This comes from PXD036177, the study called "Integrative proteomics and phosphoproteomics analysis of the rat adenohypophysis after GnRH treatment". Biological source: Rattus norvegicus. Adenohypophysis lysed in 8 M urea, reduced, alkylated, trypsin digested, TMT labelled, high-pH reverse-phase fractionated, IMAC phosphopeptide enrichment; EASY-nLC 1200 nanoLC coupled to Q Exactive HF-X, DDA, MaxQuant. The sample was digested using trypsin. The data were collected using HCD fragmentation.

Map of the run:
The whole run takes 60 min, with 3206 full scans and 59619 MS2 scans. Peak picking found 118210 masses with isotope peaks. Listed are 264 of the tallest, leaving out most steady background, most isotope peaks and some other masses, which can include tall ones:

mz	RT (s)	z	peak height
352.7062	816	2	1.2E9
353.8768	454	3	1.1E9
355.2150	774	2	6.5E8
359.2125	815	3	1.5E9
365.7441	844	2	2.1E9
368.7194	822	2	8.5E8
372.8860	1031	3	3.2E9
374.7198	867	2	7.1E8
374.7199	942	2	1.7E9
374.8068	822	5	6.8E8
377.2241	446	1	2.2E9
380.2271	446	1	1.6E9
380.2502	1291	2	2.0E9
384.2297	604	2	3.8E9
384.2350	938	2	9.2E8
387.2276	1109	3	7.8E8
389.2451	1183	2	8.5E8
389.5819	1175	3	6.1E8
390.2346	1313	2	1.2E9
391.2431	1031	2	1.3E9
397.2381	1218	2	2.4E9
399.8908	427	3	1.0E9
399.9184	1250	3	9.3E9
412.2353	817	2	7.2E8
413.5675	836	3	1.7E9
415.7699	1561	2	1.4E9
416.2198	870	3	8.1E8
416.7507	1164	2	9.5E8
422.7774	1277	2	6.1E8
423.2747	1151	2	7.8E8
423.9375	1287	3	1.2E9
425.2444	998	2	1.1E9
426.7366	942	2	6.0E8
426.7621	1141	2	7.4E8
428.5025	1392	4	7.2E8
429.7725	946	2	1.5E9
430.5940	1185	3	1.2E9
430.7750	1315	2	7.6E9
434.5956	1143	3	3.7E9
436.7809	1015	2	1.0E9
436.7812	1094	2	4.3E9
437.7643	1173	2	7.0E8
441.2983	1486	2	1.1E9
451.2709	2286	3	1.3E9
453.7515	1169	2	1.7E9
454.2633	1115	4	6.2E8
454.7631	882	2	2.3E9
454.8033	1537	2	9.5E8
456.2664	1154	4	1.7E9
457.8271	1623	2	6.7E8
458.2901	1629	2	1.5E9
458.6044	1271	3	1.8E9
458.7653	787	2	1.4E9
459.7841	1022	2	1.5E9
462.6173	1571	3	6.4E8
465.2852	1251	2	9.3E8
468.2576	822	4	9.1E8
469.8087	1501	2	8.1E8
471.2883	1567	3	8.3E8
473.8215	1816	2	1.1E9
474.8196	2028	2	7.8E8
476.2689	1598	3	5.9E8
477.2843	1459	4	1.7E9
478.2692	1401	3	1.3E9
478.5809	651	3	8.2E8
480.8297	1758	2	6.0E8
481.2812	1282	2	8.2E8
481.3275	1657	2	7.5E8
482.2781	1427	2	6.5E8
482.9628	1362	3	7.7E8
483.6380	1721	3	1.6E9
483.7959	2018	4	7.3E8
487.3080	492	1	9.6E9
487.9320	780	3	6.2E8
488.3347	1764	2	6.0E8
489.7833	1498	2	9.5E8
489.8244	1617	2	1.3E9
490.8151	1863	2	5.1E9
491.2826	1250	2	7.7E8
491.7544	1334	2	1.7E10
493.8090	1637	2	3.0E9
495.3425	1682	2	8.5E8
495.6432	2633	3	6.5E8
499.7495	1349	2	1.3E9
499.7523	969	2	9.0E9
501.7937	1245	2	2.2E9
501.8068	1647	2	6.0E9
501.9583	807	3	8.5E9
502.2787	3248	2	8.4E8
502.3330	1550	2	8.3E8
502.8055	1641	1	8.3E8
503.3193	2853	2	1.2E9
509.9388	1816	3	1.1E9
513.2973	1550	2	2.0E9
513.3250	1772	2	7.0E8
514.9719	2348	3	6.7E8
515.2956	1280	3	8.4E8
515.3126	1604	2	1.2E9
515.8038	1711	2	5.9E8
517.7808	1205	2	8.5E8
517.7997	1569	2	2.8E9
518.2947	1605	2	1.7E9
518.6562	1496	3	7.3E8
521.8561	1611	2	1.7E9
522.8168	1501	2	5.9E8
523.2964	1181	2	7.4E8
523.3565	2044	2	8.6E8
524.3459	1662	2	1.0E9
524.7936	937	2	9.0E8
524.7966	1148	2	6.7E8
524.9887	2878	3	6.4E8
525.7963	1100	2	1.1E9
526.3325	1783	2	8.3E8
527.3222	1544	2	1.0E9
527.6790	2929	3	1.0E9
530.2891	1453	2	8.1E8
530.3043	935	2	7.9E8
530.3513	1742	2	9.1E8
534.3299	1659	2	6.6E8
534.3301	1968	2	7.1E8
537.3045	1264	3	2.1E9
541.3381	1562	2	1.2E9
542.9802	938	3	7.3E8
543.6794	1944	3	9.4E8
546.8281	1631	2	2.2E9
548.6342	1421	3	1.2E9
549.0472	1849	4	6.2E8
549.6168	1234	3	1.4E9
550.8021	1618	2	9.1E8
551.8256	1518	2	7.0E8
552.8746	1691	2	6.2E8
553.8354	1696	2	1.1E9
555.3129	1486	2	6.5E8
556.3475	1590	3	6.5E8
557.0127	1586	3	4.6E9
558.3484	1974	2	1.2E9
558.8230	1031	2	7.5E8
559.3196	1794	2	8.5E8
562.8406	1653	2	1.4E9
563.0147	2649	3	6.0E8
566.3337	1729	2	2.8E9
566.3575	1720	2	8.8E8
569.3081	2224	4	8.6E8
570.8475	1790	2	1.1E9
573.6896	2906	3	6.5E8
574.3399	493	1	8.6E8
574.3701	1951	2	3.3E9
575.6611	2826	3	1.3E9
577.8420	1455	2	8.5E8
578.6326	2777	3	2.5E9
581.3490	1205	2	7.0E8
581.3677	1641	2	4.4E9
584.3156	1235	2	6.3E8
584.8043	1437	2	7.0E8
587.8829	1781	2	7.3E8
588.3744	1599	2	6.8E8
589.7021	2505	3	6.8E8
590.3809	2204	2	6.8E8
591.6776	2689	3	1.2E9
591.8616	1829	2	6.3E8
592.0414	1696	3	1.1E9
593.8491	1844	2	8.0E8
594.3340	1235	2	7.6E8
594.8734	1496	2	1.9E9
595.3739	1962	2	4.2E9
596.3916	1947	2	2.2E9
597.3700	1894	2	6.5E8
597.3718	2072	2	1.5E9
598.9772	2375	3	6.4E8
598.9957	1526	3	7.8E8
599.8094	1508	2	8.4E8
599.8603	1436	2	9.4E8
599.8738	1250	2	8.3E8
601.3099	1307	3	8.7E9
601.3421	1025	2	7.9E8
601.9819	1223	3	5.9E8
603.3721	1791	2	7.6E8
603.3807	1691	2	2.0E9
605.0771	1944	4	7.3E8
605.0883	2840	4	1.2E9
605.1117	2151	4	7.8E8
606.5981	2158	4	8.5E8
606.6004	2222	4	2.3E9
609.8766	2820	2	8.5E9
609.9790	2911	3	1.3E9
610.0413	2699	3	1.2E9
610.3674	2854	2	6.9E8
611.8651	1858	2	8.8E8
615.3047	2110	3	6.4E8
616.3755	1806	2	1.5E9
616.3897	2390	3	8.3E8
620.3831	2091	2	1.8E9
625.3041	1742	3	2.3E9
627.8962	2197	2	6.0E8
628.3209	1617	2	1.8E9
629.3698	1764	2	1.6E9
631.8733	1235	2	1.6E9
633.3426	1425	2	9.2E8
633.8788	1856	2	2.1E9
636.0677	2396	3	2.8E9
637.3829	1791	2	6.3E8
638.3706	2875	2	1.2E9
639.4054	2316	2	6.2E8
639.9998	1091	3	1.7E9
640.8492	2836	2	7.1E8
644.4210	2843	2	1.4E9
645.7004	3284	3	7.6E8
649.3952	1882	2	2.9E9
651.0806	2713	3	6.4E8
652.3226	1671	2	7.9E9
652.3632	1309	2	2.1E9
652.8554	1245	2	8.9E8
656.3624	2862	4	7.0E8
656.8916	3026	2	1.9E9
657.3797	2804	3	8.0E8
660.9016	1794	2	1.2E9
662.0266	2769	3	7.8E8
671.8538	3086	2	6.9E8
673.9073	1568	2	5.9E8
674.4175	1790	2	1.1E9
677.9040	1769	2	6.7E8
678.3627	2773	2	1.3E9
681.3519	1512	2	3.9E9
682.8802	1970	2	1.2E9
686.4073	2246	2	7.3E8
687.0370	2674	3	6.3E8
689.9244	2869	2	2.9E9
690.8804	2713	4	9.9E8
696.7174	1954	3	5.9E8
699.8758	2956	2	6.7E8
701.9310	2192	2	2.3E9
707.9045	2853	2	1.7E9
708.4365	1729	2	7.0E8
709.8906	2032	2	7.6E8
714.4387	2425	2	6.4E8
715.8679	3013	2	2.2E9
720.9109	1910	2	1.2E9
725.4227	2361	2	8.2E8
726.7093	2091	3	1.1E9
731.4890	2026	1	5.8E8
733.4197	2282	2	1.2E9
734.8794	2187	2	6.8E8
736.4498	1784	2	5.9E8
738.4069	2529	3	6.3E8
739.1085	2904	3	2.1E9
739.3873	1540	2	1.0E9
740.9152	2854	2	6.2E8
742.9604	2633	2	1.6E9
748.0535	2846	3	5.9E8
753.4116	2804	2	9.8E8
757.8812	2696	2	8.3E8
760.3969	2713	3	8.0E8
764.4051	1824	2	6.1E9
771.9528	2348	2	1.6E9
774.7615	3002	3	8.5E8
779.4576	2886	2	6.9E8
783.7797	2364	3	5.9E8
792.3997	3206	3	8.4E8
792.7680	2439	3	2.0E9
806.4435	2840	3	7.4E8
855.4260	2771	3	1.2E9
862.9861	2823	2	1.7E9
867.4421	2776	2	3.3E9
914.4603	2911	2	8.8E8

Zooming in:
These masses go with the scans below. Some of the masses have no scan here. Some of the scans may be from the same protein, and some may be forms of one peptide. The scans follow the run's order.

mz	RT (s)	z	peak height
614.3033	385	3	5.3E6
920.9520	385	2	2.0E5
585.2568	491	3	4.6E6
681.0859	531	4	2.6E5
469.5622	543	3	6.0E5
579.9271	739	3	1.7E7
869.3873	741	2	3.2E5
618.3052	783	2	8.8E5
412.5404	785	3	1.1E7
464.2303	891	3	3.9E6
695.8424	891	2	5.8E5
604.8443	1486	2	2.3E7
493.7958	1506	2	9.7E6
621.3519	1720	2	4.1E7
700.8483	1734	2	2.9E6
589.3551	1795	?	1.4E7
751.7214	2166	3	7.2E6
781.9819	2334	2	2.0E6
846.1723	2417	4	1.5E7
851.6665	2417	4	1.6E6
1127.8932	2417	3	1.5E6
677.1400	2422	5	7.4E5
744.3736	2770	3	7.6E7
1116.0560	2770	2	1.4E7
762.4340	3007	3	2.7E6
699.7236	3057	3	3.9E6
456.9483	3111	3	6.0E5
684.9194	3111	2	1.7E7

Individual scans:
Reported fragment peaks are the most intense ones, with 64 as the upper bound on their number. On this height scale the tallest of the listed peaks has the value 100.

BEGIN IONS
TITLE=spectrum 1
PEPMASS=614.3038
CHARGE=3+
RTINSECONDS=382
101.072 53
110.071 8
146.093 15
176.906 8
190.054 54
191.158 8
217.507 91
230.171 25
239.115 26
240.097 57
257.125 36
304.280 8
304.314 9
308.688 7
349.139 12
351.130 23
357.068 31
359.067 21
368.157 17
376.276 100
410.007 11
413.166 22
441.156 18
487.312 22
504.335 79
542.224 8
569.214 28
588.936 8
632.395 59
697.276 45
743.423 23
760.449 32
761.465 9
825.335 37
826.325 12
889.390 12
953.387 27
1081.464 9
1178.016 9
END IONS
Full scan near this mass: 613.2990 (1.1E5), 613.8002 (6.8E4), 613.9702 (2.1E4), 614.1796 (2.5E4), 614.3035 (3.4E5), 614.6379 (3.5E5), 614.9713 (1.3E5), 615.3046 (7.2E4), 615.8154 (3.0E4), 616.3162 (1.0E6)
What each peak is:
376.276 y1
504.335 y2
632.395 y3
760.449 y4
190.054 b1
441.156 b3
569.214 b4
697.276 b5
349.139 b5++
825.335 b6
413.166 b6++
953.387 b7
1081.464 b8
487.312 y2-NH3
743.423 y4-NH3
240.097 b2-CH4SO
889.390 b7-CH4SO
257.125 int QQ
101.072 imm. Q
110.071 imm. H
230.171 tag ion
Candidate: (ac)-M(ox)NHQQQQQQQQK(tmt)
Probability: 99%
Lower-ranked matches: none close

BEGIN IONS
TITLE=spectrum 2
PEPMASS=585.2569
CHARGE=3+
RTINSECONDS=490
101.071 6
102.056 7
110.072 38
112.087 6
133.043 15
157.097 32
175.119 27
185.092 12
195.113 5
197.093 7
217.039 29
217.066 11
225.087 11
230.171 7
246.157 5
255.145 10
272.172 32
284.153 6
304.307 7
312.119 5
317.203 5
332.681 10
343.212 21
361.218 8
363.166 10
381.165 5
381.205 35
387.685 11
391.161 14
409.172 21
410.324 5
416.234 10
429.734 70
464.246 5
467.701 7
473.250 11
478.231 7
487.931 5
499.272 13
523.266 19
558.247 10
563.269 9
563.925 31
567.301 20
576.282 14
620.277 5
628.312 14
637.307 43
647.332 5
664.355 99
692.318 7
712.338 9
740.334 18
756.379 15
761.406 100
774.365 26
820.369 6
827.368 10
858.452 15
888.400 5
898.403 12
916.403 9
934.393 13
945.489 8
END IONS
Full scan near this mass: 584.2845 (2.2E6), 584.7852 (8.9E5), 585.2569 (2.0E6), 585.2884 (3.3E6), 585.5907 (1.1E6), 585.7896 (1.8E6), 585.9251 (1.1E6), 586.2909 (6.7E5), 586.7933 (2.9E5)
What each peak is:
175.119 y1
246.157 y2
523.266 y4
637.307 y5
774.365 y6
387.685 y6++
934.393 y7
467.701 y7++
416.234 b2
563.269 b3
692.318 b4
820.369 b5
620.277 y5-NH3
499.272 b3-CH4SO
628.312 b4-CH4SO
756.379 b5-CH4SO
916.403 b6-CH4SO
317.203 a1
563.925 prec-CH4SO+++
101.071 imm. Q
102.056 imm. E
110.072 imm. H
112.087 imm. R-NH3
133.043 imm. C(cam)
230.171 tag ion
Candidate: (tmt)-DAM(ox)EQC(cam)HNYNAR
Probability: 99%
Lower-ranked matches: none close

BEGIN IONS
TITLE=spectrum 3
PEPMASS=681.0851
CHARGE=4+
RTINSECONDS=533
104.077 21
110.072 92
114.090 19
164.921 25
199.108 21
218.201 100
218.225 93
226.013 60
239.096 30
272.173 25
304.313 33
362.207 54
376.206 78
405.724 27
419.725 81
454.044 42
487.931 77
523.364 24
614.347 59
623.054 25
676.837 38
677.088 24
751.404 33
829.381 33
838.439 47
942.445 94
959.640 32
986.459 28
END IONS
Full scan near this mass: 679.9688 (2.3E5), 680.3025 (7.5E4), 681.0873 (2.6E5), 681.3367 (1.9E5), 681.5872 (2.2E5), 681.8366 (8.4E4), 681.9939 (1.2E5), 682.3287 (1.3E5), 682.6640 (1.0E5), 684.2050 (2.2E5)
What each peak is:
272.173 y2
942.445 y18++
614.347 b3
751.404 b4
376.206 b4++
838.439 b5
419.725 b5++
676.837 prec-NH3++++
110.072 imm. H
677.088 prec-NH3++++ isotope
Candidate: (tmt)-QQQHSPESSSGSADVHSVSERPR
Probability: 60%
Lower-ranked matches: none close

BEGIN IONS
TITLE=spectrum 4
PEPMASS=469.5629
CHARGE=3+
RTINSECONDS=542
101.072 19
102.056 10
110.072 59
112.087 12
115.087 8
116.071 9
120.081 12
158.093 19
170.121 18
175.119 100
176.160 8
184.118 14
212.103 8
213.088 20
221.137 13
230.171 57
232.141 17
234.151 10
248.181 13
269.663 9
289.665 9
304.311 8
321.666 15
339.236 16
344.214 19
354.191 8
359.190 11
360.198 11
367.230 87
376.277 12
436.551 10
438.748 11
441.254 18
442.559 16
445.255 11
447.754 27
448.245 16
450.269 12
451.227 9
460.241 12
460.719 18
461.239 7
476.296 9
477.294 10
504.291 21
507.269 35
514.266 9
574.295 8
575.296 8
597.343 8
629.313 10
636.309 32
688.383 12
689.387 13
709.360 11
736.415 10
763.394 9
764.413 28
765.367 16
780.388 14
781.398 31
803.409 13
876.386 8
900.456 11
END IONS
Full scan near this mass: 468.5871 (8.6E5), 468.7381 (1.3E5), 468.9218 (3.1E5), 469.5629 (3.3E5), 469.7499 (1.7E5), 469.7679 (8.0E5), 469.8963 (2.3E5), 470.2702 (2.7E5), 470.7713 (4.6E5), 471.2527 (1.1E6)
What each peak is:
175.119 y1
232.141 y2
360.198 y3
507.269 y4
636.309 y5
367.230 b1
184.118 b1++
514.266 b2
321.666 b3++
158.093 y1-NH3
876.386 y7-NH3
450.269 b2-CH4SO
339.236 a1
101.072 imm. Q
102.056 imm. E
110.072 imm. H
112.087 imm. R-NH3
120.081 imm. F
230.171 tag ion
Candidate: (tmt)-HM(ox)QEEFQGR
Probability: 99%
Lower-ranked matches: none close

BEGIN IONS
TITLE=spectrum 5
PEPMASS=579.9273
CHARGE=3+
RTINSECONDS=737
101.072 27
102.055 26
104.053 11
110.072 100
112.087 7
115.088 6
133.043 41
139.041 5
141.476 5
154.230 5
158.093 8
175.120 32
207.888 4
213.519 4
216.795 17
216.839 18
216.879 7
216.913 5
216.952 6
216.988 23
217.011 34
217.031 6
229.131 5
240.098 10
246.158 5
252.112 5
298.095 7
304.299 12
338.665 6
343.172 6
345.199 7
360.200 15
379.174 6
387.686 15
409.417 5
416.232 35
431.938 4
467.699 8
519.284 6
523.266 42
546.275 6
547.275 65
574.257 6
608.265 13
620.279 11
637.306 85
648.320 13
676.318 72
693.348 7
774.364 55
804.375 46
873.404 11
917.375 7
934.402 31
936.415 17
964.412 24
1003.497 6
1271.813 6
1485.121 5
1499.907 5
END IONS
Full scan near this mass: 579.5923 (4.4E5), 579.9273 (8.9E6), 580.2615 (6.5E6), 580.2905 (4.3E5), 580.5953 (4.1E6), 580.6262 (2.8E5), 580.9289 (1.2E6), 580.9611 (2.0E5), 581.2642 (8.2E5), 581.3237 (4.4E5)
Compared with scan 2, this peptide measures about 15.99 Da lighter. Recurring here: that scan's y1, y2, y4, y5, y6, y6++, y7 and y7++. Shifted by that mass: that scan's b3 to 547.275, b4 to 676.318, b5 to 804.375.
What each peak is:
175.120 y1
246.158 y2
360.200 y3
523.266 y4
637.306 y5
774.364 y6
387.686 y6++
934.402 y7
467.699 y7++
345.199 b1
416.232 b2
547.275 b3
676.318 b4
804.375 b5
964.412 b6
608.265 b8++
158.093 y1-NH3
229.131 y2-NH3
343.172 y3-NH3
620.279 y5-NH3
379.174 y6-NH3++
917.375 y7-NH3
519.284 a3
648.320 a4
936.415 a6
574.257 prec-NH3+++
252.112 int HN
101.072 imm. Q
102.055 imm. E
104.053 imm. M
110.072 imm. H
112.087 imm. R-NH3
133.043 imm. C(cam)
Candidate: (tmt)-DAMEQC(cam)HNYNAR
Probability: 99%
Lower-ranked matches: none close

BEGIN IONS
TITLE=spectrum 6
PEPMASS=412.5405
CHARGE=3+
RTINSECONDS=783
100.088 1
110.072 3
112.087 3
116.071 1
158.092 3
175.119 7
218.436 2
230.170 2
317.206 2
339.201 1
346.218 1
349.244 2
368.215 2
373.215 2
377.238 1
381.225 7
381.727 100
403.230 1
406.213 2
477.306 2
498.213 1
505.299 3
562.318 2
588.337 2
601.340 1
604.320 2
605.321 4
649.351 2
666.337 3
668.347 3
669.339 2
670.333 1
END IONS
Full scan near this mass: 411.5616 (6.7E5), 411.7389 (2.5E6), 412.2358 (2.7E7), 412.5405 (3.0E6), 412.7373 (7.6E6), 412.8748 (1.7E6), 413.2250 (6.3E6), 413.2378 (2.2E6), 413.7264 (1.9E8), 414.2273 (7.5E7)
What each peak is:
175.119 y1
498.213 y3
601.340 b3
158.092 y1-NH3
110.072 imm. H
112.087 imm. R-NH3
230.170 tag ion
Candidate: (tmt)-ELEHC(cam)YR
Probability: 90%
Lower-ranked matches: none close

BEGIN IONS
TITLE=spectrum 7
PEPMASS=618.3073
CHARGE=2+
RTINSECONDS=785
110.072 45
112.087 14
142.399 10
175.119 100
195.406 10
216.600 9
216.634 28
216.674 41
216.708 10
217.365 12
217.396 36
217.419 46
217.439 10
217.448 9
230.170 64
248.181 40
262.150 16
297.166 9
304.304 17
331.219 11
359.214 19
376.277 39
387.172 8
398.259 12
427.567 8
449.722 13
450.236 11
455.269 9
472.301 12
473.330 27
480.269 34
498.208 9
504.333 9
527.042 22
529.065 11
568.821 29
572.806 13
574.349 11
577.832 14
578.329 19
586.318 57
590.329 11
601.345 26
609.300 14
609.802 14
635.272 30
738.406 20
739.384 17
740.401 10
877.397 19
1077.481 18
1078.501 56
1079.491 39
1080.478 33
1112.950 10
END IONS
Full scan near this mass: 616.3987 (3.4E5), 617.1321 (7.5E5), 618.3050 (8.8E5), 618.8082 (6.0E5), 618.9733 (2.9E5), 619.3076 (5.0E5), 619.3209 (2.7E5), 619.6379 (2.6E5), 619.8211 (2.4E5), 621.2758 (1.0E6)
Same neutral mass as scan 6, at another charge and at about the same time. Shared peaks include that scan's b3, y1 and y3.
What each peak is:
175.119 y1
498.208 y3
635.272 y4
877.397 y6
359.214 b1
472.301 b2
601.345 b3
738.406 b4
449.722 b5++
331.219 a1
609.300 prec-H2O++
609.802 prec-NH3++
110.072 imm. H
112.087 imm. R-NH3
230.170 tag ion
Candidate: (tmt)-ELEHC(cam)YR
Probability: 95%
Lower-ranked matches: none close

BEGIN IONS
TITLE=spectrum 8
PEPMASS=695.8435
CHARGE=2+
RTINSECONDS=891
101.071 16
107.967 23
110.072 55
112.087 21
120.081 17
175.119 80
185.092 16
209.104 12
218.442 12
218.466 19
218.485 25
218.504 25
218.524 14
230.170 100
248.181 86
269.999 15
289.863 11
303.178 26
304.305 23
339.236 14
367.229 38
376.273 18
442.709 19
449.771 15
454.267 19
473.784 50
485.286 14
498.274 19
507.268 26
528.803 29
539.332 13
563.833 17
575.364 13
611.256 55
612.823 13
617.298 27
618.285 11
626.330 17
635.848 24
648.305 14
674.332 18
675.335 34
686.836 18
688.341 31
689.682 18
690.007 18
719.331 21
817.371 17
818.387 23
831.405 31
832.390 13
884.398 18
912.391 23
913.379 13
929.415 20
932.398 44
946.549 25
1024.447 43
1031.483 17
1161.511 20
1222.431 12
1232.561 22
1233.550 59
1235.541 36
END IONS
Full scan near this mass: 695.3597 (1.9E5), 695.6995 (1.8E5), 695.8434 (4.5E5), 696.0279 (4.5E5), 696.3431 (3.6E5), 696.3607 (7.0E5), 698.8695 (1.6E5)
Relative to scan 4, this peptide measures about 15.99 Da lighter. The peaks in common include scan 4's b1, y1 and y4. Shifted by that mass: that scan's b2 to 498.274.
What each peak is:
175.119 y1
507.268 y4
1024.447 y8
367.229 b1
498.274 b2
626.330 b3
442.709 b5++
1031.483 b6
339.236 a1
686.836 prec-H2O++
101.071 imm. Q
110.072 imm. H
112.087 imm. R-NH3
120.081 imm. F
230.170 tag ion
Candidate: (tmt)-HMQEEFQGR
Probability: 98%
Lower-ranked matches: none close

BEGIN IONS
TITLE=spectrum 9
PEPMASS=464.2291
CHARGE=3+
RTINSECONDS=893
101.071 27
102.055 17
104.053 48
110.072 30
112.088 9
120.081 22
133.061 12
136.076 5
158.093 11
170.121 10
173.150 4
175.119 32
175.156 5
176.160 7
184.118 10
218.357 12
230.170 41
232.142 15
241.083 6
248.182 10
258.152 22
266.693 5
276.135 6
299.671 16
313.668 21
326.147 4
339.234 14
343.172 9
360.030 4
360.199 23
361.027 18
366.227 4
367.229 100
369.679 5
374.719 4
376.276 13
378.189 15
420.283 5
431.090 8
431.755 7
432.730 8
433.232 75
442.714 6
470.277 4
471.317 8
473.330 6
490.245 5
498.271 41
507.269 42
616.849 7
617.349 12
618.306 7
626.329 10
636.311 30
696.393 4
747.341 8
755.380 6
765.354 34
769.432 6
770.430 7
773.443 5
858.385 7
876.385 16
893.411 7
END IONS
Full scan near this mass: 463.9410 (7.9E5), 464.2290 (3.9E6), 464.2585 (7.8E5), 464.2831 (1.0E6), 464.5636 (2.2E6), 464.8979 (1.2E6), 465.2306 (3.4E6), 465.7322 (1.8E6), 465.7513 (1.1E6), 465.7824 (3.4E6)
The same neutral mass as scan 8, in a different charge state and at about the same time. Shared peaks include that scan's b1, b2, b3, b5++, y1 and y4.
What each peak is:
175.119 y1
232.142 y2
360.199 y3
507.269 y4
636.311 y5
765.354 y6
893.411 y7
367.229 b1
184.118 b1++
498.271 b2
626.329 b3
313.668 b3++
378.189 b4++
442.714 b5++
158.093 y1-NH3
343.172 y3-NH3
490.245 y4-NH3
618.306 y5-H2O
747.341 y6-H2O
876.385 y7-NH3
369.679 b4-NH3++
339.234 a1
470.277 a2
276.135 int FQ
101.071 imm. Q
102.055 imm. E
104.053 imm. M
110.072 imm. H
112.088 imm. R-NH3
120.081 imm. F
230.170 tag ion
Candidate: (tmt)-HMQEEFQGR
Probability: 99%
Lower-ranked matches: none close

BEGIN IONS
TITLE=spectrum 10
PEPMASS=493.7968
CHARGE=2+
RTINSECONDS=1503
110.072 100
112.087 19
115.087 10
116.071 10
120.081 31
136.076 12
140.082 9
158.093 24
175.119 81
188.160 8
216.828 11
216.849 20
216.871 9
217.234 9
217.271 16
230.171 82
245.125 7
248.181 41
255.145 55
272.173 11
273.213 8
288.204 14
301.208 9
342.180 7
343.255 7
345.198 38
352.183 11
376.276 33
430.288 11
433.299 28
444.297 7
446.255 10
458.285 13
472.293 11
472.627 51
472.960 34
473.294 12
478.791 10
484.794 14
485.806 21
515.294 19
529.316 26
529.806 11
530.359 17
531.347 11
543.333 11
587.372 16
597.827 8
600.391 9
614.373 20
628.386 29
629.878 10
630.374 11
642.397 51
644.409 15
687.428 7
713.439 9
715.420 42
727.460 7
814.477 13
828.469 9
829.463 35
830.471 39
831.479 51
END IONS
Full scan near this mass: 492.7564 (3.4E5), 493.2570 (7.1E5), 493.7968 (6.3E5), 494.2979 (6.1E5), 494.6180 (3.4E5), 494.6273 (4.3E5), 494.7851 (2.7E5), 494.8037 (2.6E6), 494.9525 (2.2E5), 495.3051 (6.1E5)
What each peak is:
175.119 y1
272.173 y2
472.293 y4
529.316 y5
642.397 y6
345.198 b1
458.285 b2
515.294 b3
628.386 b4
715.420 b5
158.093 y1-NH3
255.145 y2-NH3
342.180 y3-NH3
430.288 a2
600.391 a4
687.428 a5
484.794 prec-H2O++
112.087 imm. R-NH3
230.171 tag ion
Candidate: (tmt)-DIGLSPR
Probability: 99%
Lower-ranked matches: none close

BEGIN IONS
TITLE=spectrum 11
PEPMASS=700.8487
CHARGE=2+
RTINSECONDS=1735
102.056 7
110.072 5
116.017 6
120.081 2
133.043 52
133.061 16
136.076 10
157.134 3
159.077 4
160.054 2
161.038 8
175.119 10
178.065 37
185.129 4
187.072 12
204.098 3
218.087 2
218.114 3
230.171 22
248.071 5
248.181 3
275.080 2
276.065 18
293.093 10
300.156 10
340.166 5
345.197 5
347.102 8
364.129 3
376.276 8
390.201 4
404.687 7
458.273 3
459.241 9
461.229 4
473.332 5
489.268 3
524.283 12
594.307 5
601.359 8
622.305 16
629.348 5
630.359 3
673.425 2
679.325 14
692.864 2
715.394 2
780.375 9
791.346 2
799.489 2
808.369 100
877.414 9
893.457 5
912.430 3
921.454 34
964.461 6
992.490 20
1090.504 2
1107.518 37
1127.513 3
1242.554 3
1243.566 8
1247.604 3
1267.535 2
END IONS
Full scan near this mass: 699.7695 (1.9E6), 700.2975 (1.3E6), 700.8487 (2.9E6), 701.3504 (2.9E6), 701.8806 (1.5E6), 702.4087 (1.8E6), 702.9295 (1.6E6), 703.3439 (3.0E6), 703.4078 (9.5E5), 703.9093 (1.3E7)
What each peak is:
175.119 y1
524.283 y4
912.430 y7
390.201 b1
489.268 b2
877.414 b5
964.461 b6
1127.513 b7
133.043 imm. C(cam)
136.076 imm. Y
230.171 tag ion
Candidate: (tmt)-C(cam)VIC(cam)DSYVR
Probability: 65%
Lower-ranked matches: none close

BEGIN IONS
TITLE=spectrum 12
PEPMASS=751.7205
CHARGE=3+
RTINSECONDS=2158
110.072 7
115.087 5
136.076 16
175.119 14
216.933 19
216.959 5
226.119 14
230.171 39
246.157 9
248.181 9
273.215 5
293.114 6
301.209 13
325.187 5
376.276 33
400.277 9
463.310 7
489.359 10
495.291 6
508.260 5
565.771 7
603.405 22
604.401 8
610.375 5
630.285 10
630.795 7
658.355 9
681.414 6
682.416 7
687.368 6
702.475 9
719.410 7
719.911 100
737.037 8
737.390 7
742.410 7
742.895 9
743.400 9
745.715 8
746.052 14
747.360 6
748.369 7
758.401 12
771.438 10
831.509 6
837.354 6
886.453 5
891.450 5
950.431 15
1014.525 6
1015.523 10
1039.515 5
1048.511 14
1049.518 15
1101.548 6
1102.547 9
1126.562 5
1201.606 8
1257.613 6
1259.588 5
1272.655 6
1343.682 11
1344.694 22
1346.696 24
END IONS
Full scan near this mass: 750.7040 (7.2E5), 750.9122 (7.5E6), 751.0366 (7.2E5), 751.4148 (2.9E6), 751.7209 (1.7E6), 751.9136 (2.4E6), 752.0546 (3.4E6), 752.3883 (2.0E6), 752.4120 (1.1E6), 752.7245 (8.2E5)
What each peak is:
376.276 y1
489.359 y2
603.405 y3
702.475 y4
831.509 y5
495.291 b2
658.355 b3
771.438 b4
886.453 b5
1015.523 b6
508.260 b6++
565.771 b7++
1259.588 b8
630.285 b8++
745.715 prec-H2O+++
746.052 prec-NH3+++
110.072 imm. H
136.076 imm. Y
230.171 tag ion
Candidate: (tmt)-HQYIN(deam)EDEYEVNLK(tmt)
Probability: 98%
Lower-ranked matches: none close

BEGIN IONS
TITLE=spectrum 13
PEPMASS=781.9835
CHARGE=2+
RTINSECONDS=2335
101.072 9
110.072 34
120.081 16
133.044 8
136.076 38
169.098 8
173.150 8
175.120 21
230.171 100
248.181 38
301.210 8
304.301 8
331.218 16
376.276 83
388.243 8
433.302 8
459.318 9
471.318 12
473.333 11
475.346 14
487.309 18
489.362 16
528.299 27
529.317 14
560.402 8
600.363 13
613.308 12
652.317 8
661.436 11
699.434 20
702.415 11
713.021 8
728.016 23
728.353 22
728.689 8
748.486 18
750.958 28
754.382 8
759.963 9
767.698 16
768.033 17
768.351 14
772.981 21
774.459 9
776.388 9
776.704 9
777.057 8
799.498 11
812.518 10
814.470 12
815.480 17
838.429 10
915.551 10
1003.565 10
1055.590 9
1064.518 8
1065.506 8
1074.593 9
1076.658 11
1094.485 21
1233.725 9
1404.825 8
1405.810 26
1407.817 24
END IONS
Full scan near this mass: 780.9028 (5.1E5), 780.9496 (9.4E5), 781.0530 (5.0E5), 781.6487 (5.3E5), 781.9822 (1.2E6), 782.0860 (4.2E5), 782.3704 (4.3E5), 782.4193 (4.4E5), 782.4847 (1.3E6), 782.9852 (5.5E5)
What each peak is:
376.276 y1
489.362 y2
560.402 y3
661.436 y4
748.486 y5
1076.658 y8
331.218 b1
388.243 b2
487.309 b3
815.480 b6
1003.565 b8
1074.593 b9
459.318 a3
772.981 prec-H2O++
101.072 imm. Q
230.171 tag ion
Candidate: (tmt)-TGVSQLSTALK(tmt)
Probability: 99%
Lower-ranked matches: none close

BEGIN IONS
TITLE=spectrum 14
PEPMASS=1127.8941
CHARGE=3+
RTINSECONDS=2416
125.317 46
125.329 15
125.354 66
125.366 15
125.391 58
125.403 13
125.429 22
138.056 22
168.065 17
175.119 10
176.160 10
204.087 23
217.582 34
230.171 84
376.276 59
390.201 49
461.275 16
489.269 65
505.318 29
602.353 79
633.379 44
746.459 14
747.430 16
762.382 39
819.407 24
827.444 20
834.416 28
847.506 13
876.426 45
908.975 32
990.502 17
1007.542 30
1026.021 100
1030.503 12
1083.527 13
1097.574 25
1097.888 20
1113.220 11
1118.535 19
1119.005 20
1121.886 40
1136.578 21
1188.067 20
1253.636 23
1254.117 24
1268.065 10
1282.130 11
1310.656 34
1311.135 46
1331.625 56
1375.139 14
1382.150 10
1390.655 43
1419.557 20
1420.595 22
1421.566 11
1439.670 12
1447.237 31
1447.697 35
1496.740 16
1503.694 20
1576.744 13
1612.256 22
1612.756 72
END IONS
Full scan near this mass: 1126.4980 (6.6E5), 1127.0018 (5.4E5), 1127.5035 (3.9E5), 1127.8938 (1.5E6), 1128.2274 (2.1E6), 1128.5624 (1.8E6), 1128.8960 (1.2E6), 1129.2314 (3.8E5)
What each peak is:
376.276 y1
505.318 y2
633.379 y3
746.459 y4
847.506 y5
1007.542 y6
1136.578 y7
747.430 y8++
827.444 y9++
908.975 y10++
990.502 y11++
1026.021 y12++
1083.527 y13++
1253.636 y17++
1282.130 y18++
1310.656 y19++
1390.655 y20++
1496.740 y22++
390.201 b1
489.269 b2
602.353 b3
762.382 b4
819.407 b5
876.426 b6
1030.503 b8
1331.625 b11
1188.067 b17++
1268.065 b18++
1375.139 b20++
1503.694 b22++
1118.535 y14-NH3++
1382.150 y20-NH3++
461.275 a2
1121.886 prec-H2O+++
230.171 tag ion
Candidate: (tmt)-C(cam)VIC(cam)GGPGVSDAYYC(cam)K(tmt)EC(cam)TIQEK(tmt)
Probability: 99%
Lower-ranked matches: none close

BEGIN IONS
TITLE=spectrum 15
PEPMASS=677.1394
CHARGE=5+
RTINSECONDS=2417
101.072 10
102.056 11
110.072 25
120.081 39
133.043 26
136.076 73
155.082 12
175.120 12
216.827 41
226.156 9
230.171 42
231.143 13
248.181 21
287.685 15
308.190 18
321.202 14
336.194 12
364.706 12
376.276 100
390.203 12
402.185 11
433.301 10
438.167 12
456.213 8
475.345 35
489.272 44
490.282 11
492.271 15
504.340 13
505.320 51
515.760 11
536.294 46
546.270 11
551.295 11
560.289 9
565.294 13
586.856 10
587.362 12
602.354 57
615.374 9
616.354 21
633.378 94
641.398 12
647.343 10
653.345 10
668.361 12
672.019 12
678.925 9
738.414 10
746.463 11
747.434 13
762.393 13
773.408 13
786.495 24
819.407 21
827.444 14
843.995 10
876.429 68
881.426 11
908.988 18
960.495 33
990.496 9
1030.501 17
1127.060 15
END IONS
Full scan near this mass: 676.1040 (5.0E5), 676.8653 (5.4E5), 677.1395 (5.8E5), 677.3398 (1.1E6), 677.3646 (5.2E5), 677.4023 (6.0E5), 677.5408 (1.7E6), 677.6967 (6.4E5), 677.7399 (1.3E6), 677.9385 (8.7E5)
The same neutral mass as scan 14, in a different charge state and at about the same time. Shared peaks include that scan's y1, y2, y3, y4, y8++, y9++, y10++ and y11++.
What each peak is:
376.276 y1
505.320 y2
633.378 y3
746.463 y4
747.434 y8++
827.444 y9++
908.988 y10++
990.496 y11++
1127.060 y14++
390.203 b1
489.272 b2
602.354 b3
762.393 b4
819.407 b5
876.429 b6
1030.501 b8
615.374 y3-H2O
616.354 y3-NH3
308.190 y3-H2O++
560.289 y7-NH3++
738.414 y8-H2O++
155.082 int GP
456.213 int PGVSD
647.343 int C(cam)K(tmt)E
101.072 imm. Q
102.056 imm. E
133.043 imm. C(cam)
136.076 imm. Y
230.171 tag ion
Candidate: (tmt)-C(cam)VIC(cam)GGPGVSDAYYC(cam)K(tmt)EC(cam)TIQEK(tmt)
Probability: 99%
Lower-ranked matches: none close

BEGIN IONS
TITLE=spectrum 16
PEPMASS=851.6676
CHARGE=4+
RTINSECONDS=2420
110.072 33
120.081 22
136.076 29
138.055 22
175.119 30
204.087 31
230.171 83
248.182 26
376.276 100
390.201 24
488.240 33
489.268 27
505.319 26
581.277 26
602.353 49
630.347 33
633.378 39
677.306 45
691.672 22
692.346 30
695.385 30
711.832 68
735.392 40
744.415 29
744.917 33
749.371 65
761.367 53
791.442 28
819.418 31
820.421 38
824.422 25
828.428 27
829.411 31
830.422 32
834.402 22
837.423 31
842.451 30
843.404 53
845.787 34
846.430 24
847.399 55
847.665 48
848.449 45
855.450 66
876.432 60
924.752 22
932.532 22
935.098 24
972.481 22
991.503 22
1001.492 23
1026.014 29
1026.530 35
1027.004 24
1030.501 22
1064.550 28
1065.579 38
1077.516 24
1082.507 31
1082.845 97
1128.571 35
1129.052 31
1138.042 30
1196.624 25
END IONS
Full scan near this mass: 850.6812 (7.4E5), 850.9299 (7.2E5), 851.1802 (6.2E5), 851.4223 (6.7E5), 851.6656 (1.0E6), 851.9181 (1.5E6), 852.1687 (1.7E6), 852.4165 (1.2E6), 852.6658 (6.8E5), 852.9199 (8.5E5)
Relative to scan 15, this peptide measures about 21.98 Da heavier. The peaks in common include scan 15's b1, b2, b3, b6, b8, y1, y2 and y3. Moved by the same mass, divided by the ion's charge: scan 15's y14++ to 1138.042.
What each peak is:
376.276 y1
505.319 y2
633.378 y3
1026.014 y12++
1138.042 y14++
843.404 y17+++
390.201 b1
489.268 b2
602.353 b3
876.432 b6
1030.501 b8
136.076 imm. Y
230.171 tag ion
Candidate: (tmt)-C(cam)VIC(cam)GGPGVSDAYYC(cam)K(tmt)EC(cam)TIQEK(tmt) plus a sodium ion in place of a proton (+21.982 Da), site not determined
Probability: 90%
Lower-ranked matches: none close

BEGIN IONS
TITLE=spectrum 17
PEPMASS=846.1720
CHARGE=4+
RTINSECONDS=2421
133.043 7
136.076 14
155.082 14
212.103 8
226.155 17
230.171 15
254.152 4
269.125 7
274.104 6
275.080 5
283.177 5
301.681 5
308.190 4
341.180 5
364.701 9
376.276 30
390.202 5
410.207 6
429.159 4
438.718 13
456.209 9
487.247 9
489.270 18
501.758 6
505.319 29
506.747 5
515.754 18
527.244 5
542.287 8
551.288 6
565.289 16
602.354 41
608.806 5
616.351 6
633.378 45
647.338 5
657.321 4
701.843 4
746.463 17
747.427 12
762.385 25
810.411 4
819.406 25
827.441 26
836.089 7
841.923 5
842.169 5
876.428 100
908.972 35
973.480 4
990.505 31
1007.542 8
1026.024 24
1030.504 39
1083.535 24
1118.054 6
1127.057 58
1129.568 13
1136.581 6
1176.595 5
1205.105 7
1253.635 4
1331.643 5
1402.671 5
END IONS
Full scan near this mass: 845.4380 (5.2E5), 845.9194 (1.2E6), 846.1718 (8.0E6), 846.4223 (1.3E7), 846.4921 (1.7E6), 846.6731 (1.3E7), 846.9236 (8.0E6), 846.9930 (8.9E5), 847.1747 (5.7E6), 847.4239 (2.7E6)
The same neutral mass as scan 14, at another charge and at about the same time. Shared peaks include scan 14's y7, y8++, y9++, y10++, y11++, y12++, y13++ and y17++.
What each peak is:
376.276 y1
505.319 y2
633.378 y3
746.463 y4
1007.542 y6
1136.581 y7
747.427 y8++
827.441 y9++
908.972 y10++
990.505 y11++
1026.024 y12++
1083.535 y13++
1127.057 y14++
1176.595 y15++
1205.105 y16++
1253.635 y17++
836.089 y17+++
390.202 b1
489.270 b2
602.354 b3
762.385 b4
819.406 b5
876.428 b6
973.480 b7
1030.504 b8
1129.568 b9
1331.643 b11
1402.671 b12
616.351 y3-NH3
308.190 y3-H2O++
1118.054 y14-H2O++
155.082 int GP
212.103 int GGP
254.152 int PGV
269.125 int GGPG
274.104 int SDA
275.080 int C(cam)GG
341.180 int PGVS
456.209 int PGVSD
527.244 int PGVSDA
647.338 int C(cam)K(tmt)E
133.043 imm. C(cam)
136.076 imm. Y
230.171 tag ion
Candidate: (tmt)-C(cam)VIC(cam)GGPGVSDAYYC(cam)K(tmt)EC(cam)TIQEK(tmt)
Probability: 99%
Lower-ranked matches: none close

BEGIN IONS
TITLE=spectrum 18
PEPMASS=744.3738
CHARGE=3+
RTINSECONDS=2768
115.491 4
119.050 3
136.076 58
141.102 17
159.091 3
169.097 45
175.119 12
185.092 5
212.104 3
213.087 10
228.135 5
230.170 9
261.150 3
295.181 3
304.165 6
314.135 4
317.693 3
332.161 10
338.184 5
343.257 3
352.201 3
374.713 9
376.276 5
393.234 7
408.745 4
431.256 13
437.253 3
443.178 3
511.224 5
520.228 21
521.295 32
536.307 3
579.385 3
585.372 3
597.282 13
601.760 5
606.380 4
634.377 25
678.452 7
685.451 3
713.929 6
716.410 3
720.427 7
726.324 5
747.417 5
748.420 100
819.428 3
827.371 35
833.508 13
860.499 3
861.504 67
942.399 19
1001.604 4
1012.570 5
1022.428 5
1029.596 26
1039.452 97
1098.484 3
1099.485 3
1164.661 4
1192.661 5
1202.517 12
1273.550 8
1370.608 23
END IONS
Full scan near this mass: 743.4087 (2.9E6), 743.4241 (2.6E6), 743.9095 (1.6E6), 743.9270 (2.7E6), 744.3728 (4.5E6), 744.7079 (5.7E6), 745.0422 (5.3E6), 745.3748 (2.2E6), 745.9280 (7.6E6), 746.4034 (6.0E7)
What each peak is:
175.119 y1
338.184 y2
437.253 y3
597.282 y4
726.324 y5
827.371 y6
942.399 y7
1039.452 y8
520.228 y8++
1202.517 y9
601.760 y9++
1273.550 y10
1370.608 y11
393.234 b1
521.295 b2
634.377 b3
748.420 b4
861.504 b5
1029.596 b7
1192.661 b8
1022.428 y8-NH3
511.224 y8-H2O++
1012.570 b7-NH3
606.380 a3
720.427 a4
833.508 a5
1001.604 a7
1164.661 a8
141.102 int PA-CO
169.097 int PA
185.092 int PD-CO
213.087 int PD
228.135 int LN
314.135 int PDT
332.161 int PAY
443.178 int PDTE
136.076 imm. Y
230.170 tag ion
Candidate: (tmt)-YQLNLPAYPDTEC(cam)VYR
Probability: 99%
Lower-ranked matches: none close

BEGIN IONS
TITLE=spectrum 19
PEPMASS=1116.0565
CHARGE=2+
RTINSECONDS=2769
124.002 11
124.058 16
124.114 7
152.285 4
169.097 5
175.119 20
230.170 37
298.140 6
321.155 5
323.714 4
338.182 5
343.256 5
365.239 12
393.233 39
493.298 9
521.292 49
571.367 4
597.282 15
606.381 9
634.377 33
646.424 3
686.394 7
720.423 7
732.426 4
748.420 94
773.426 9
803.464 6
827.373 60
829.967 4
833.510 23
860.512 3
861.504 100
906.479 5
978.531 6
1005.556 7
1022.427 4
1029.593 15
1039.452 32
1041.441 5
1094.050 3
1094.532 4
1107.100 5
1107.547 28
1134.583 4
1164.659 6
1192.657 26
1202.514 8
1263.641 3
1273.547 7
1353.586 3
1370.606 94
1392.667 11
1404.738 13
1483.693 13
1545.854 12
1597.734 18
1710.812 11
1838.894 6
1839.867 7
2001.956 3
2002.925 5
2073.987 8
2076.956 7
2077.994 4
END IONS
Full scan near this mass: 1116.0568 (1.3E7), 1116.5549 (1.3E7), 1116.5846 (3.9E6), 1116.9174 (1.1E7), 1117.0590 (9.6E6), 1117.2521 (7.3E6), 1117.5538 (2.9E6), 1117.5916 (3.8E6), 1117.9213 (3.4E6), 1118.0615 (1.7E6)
The same neutral mass as scan 18, in a different charge state and at about the same time. Recurring here: that scan's y1, y2, y4, y6, y8, y9, y10 and y11.
What each peak is:
175.119 y1
338.182 y2
597.282 y4
827.373 y6
1039.452 y8
1202.514 y9
1273.547 y10
1370.606 y11
1483.693 y12
1597.734 y13
1710.812 y14
393.233 b1
521.292 b2
634.377 b3
748.420 b4
861.504 b5
1029.593 b7
1192.657 b8
1404.738 b10
321.155 y2-NH3
1022.427 y8-NH3
1353.586 y11-NH3
365.239 a1
493.298 a2
606.381 a3
720.423 a4
833.510 a5
1164.659 a8
1107.547 prec-NH3++
169.097 int PA
230.170 tag ion
Candidate: (tmt)-YQLNLPAYPDTEC(cam)VYR
Probability: 99%
Lower-ranked matches: none close
Probably co-isolated: (tmt)-LIDDYGVEEEPAELPEGTSLTVDNK(tmt)R/3 at m/z 1116.58, with b3 571.367, y3 646.424, b4 686.394, y5 860.512, b6 906.479, b8 1134.583, b10 1392.667, y12 1545.854

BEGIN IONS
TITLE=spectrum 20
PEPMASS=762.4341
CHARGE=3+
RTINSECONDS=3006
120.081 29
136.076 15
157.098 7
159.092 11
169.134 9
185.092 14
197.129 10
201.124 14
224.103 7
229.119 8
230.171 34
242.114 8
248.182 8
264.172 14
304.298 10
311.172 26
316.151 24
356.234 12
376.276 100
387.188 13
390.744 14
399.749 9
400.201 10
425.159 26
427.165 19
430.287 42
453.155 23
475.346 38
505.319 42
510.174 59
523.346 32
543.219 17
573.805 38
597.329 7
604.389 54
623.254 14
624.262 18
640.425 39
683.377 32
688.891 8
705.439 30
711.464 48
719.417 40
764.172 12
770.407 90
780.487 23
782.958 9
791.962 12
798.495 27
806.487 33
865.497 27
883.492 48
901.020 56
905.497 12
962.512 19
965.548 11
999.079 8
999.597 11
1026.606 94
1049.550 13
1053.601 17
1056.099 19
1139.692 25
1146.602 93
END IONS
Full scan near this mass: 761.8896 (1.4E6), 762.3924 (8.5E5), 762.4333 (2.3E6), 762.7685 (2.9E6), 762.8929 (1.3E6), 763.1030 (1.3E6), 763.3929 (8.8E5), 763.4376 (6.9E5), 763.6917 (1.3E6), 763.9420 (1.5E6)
What each peak is:
376.276 y1
505.319 y2
604.389 y3
719.417 y4
905.497 y5
962.512 y6
1049.550 y7
1146.602 y8
573.805 y8++
430.287 b2
640.425 b4
711.464 b5
798.495 b6
1026.606 b8
1139.692 b9
780.487 b6-H2O
157.098 int PS-CO
169.134 int VP-CO
185.092 int PS
197.129 int VP
201.124 int SI
224.103 int PSG-H2O
229.119 int ID
242.114 int PSG
316.151 int SID
387.188 int ASID
543.219 int PSGWD
597.329 int PIASID
159.092 imm. W
230.171 tag ion
Candidate: (tmt)-TVPIASIDIPSGWDVEK(tmt)
Probability: 99%
Lower-ranked matches: none close

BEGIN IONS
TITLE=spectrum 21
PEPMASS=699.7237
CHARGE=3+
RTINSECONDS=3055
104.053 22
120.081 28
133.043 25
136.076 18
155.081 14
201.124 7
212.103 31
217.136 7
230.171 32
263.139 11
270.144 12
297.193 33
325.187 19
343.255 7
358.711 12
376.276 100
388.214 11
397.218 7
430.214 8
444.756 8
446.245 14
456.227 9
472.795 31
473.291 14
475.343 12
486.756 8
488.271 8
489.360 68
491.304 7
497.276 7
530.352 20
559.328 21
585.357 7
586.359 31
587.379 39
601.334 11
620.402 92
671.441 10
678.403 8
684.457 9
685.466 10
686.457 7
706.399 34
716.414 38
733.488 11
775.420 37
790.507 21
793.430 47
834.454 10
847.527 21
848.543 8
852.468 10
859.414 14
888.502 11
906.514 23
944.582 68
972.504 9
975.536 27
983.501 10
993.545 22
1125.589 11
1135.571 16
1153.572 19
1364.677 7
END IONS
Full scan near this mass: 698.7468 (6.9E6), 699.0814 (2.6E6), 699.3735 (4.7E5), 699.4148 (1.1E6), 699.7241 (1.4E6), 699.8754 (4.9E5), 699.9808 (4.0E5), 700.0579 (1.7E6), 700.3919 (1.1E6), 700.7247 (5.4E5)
What each peak is:
376.276 y1
489.360 y2
620.402 y3
733.488 y4
790.507 y5
847.527 y6
944.582 y7
472.795 y7++
446.245 b2
559.328 b3
706.399 b4
793.430 b5
906.514 b6
993.545 b7
1153.572 b8
1364.677 b11
775.420 b5-H2O
888.502 b6-H2O
975.536 b7-H2O
1135.571 b8-H2O
678.403 a4
1125.589 a8
155.081 int PG
201.124 int SI
212.103 int PGG
325.187 int PGGI
456.227 int PGGIM
104.053 imm. M
120.081 imm. F
133.043 imm. C(cam)
230.171 tag ion
Candidate: (tmt)-TDLFSISC(cam)PGGIMLK(tmt)
Probability: 99%
Lower-ranked matches: none close

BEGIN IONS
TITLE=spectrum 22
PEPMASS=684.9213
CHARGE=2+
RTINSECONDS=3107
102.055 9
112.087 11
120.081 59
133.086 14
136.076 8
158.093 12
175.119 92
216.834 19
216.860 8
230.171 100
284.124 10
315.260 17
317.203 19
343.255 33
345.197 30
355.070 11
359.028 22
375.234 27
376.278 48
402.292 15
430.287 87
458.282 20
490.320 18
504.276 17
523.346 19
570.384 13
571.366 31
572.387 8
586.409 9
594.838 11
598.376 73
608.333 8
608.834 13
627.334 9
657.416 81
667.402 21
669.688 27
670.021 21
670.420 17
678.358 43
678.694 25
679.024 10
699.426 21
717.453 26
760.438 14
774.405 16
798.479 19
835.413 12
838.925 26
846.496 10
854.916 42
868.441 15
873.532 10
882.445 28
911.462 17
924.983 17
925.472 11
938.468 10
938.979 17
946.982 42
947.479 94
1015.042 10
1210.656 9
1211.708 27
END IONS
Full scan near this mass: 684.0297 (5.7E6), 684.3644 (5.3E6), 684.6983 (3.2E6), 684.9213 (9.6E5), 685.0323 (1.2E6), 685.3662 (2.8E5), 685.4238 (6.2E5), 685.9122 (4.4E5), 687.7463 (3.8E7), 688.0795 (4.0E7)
What each peak is:
376.278 y1
523.346 y2
670.420 y3
798.479 y4
345.197 b1
458.282 b2
571.366 b3
699.426 b4
846.496 b5
317.203 a1
430.287 a2
120.081 imm. F
230.171 tag ion
Candidate: (tmt)-DLLQFFK(tmt)
Probability: 99%
Lower-ranked matches: none close

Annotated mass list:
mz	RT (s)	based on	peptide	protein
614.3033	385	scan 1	(ac)-M(ox)NHQQQQQQQQK(tmt)	Usp7
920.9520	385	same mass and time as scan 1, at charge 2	(ac)-M(ox)NHQQQQQQQQK(tmt)	Usp7
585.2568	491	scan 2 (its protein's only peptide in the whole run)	(tmt)-DAM(ox)EQC(cam)HNYNAR	Dpf2 (rests on one peptide)
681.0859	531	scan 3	(tmt)-QQQHSPESSSGSADVHSVSERPR (uncertain)	Herc1, if the peptide is right
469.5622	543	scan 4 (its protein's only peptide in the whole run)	(tmt)-HM(ox)QEEFQGR	Pigo (rests on one peptide)
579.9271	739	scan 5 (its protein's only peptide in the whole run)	(tmt)-DAMEQC(cam)HNYNAR	Dpf2 (rests on one peptide)
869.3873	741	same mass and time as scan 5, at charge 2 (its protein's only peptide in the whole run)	(tmt)-DAMEQC(cam)HNYNAR	Dpf2 (rests on one peptide)
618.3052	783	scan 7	(tmt)-ELEHC(cam)YR	Herc1
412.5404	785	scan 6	(tmt)-ELEHC(cam)YR	Herc1
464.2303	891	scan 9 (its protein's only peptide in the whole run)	(tmt)-HMQEEFQGR	Pigo (rests on one peptide)
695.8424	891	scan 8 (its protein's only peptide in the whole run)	(tmt)-HMQEEFQGR	Pigo (rests on one peptide)
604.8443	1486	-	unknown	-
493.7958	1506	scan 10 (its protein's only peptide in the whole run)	(tmt)-DIGLSPR	Dip2b (rests on one peptide)
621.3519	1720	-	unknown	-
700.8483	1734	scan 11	(tmt)-C(cam)VIC(cam)DSYVR (uncertain)	Phf5a, if the peptide is right
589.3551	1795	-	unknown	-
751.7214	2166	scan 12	(tmt)-HQYIN(deam)EDEYEVNLK(tmt)	Usp7
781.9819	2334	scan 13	(tmt)-TGVSQLSTALK(tmt)	Herc1
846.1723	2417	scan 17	(tmt)-C(cam)VIC(cam)GGPGVSDAYYC(cam)K(tmt)EC(cam)TIQEK(tmt)	Phf5a
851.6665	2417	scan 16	(tmt)-C(cam)VIC(cam)GGPGVSDAYYC(cam)K(tmt)EC(cam)TIQEK(tmt) with a sodium ion in place of a proton (+21.982 Da); the site is not settled	Phf5a
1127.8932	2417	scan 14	(tmt)-C(cam)VIC(cam)GGPGVSDAYYC(cam)K(tmt)EC(cam)TIQEK(tmt)	Phf5a
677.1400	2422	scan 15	(tmt)-C(cam)VIC(cam)GGPGVSDAYYC(cam)K(tmt)EC(cam)TIQEK(tmt)	Phf5a
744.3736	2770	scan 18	(tmt)-YQLNLPAYPDTEC(cam)VYR	Naxe
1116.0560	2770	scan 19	(tmt)-YQLNLPAYPDTEC(cam)VYR	Naxe
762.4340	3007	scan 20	(tmt)-TVPIASIDIPSGWDVEK(tmt)	Naxe
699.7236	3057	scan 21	(tmt)-TDLFSISC(cam)PGGIMLK(tmt)	Apom
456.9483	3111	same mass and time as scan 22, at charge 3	(tmt)-DLLQFFK(tmt)	Usp7
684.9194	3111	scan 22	(tmt)-DLLQFFK(tmt)	Usp7

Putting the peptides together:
- Scans 1, 12 and 22: 3 peptides of Ubiquitin carboxyl-terminal hydrolase 7 (Usp7, Q4VSI4). These scans cover residues 1-12, 864-870 and 1049-1062 of its 1103 residues.
- Scans 6, 7 and 13: 2 peptides of HECT and RLD domain containing E3 ubiquitin protein ligase family member 1 (Herc1, A0A0G2JTT6). These scans cover residues 1802-1812 and 3582-3588 of its 4869 residues. Scan 3 may belong here too.
- Scans 18, 19 and 20: 2 peptides of NAD(P)H-hydrate epimerase (Naxe, B0BNM1). These scans cover residues 205-221 and 265-280 of its 282 residues.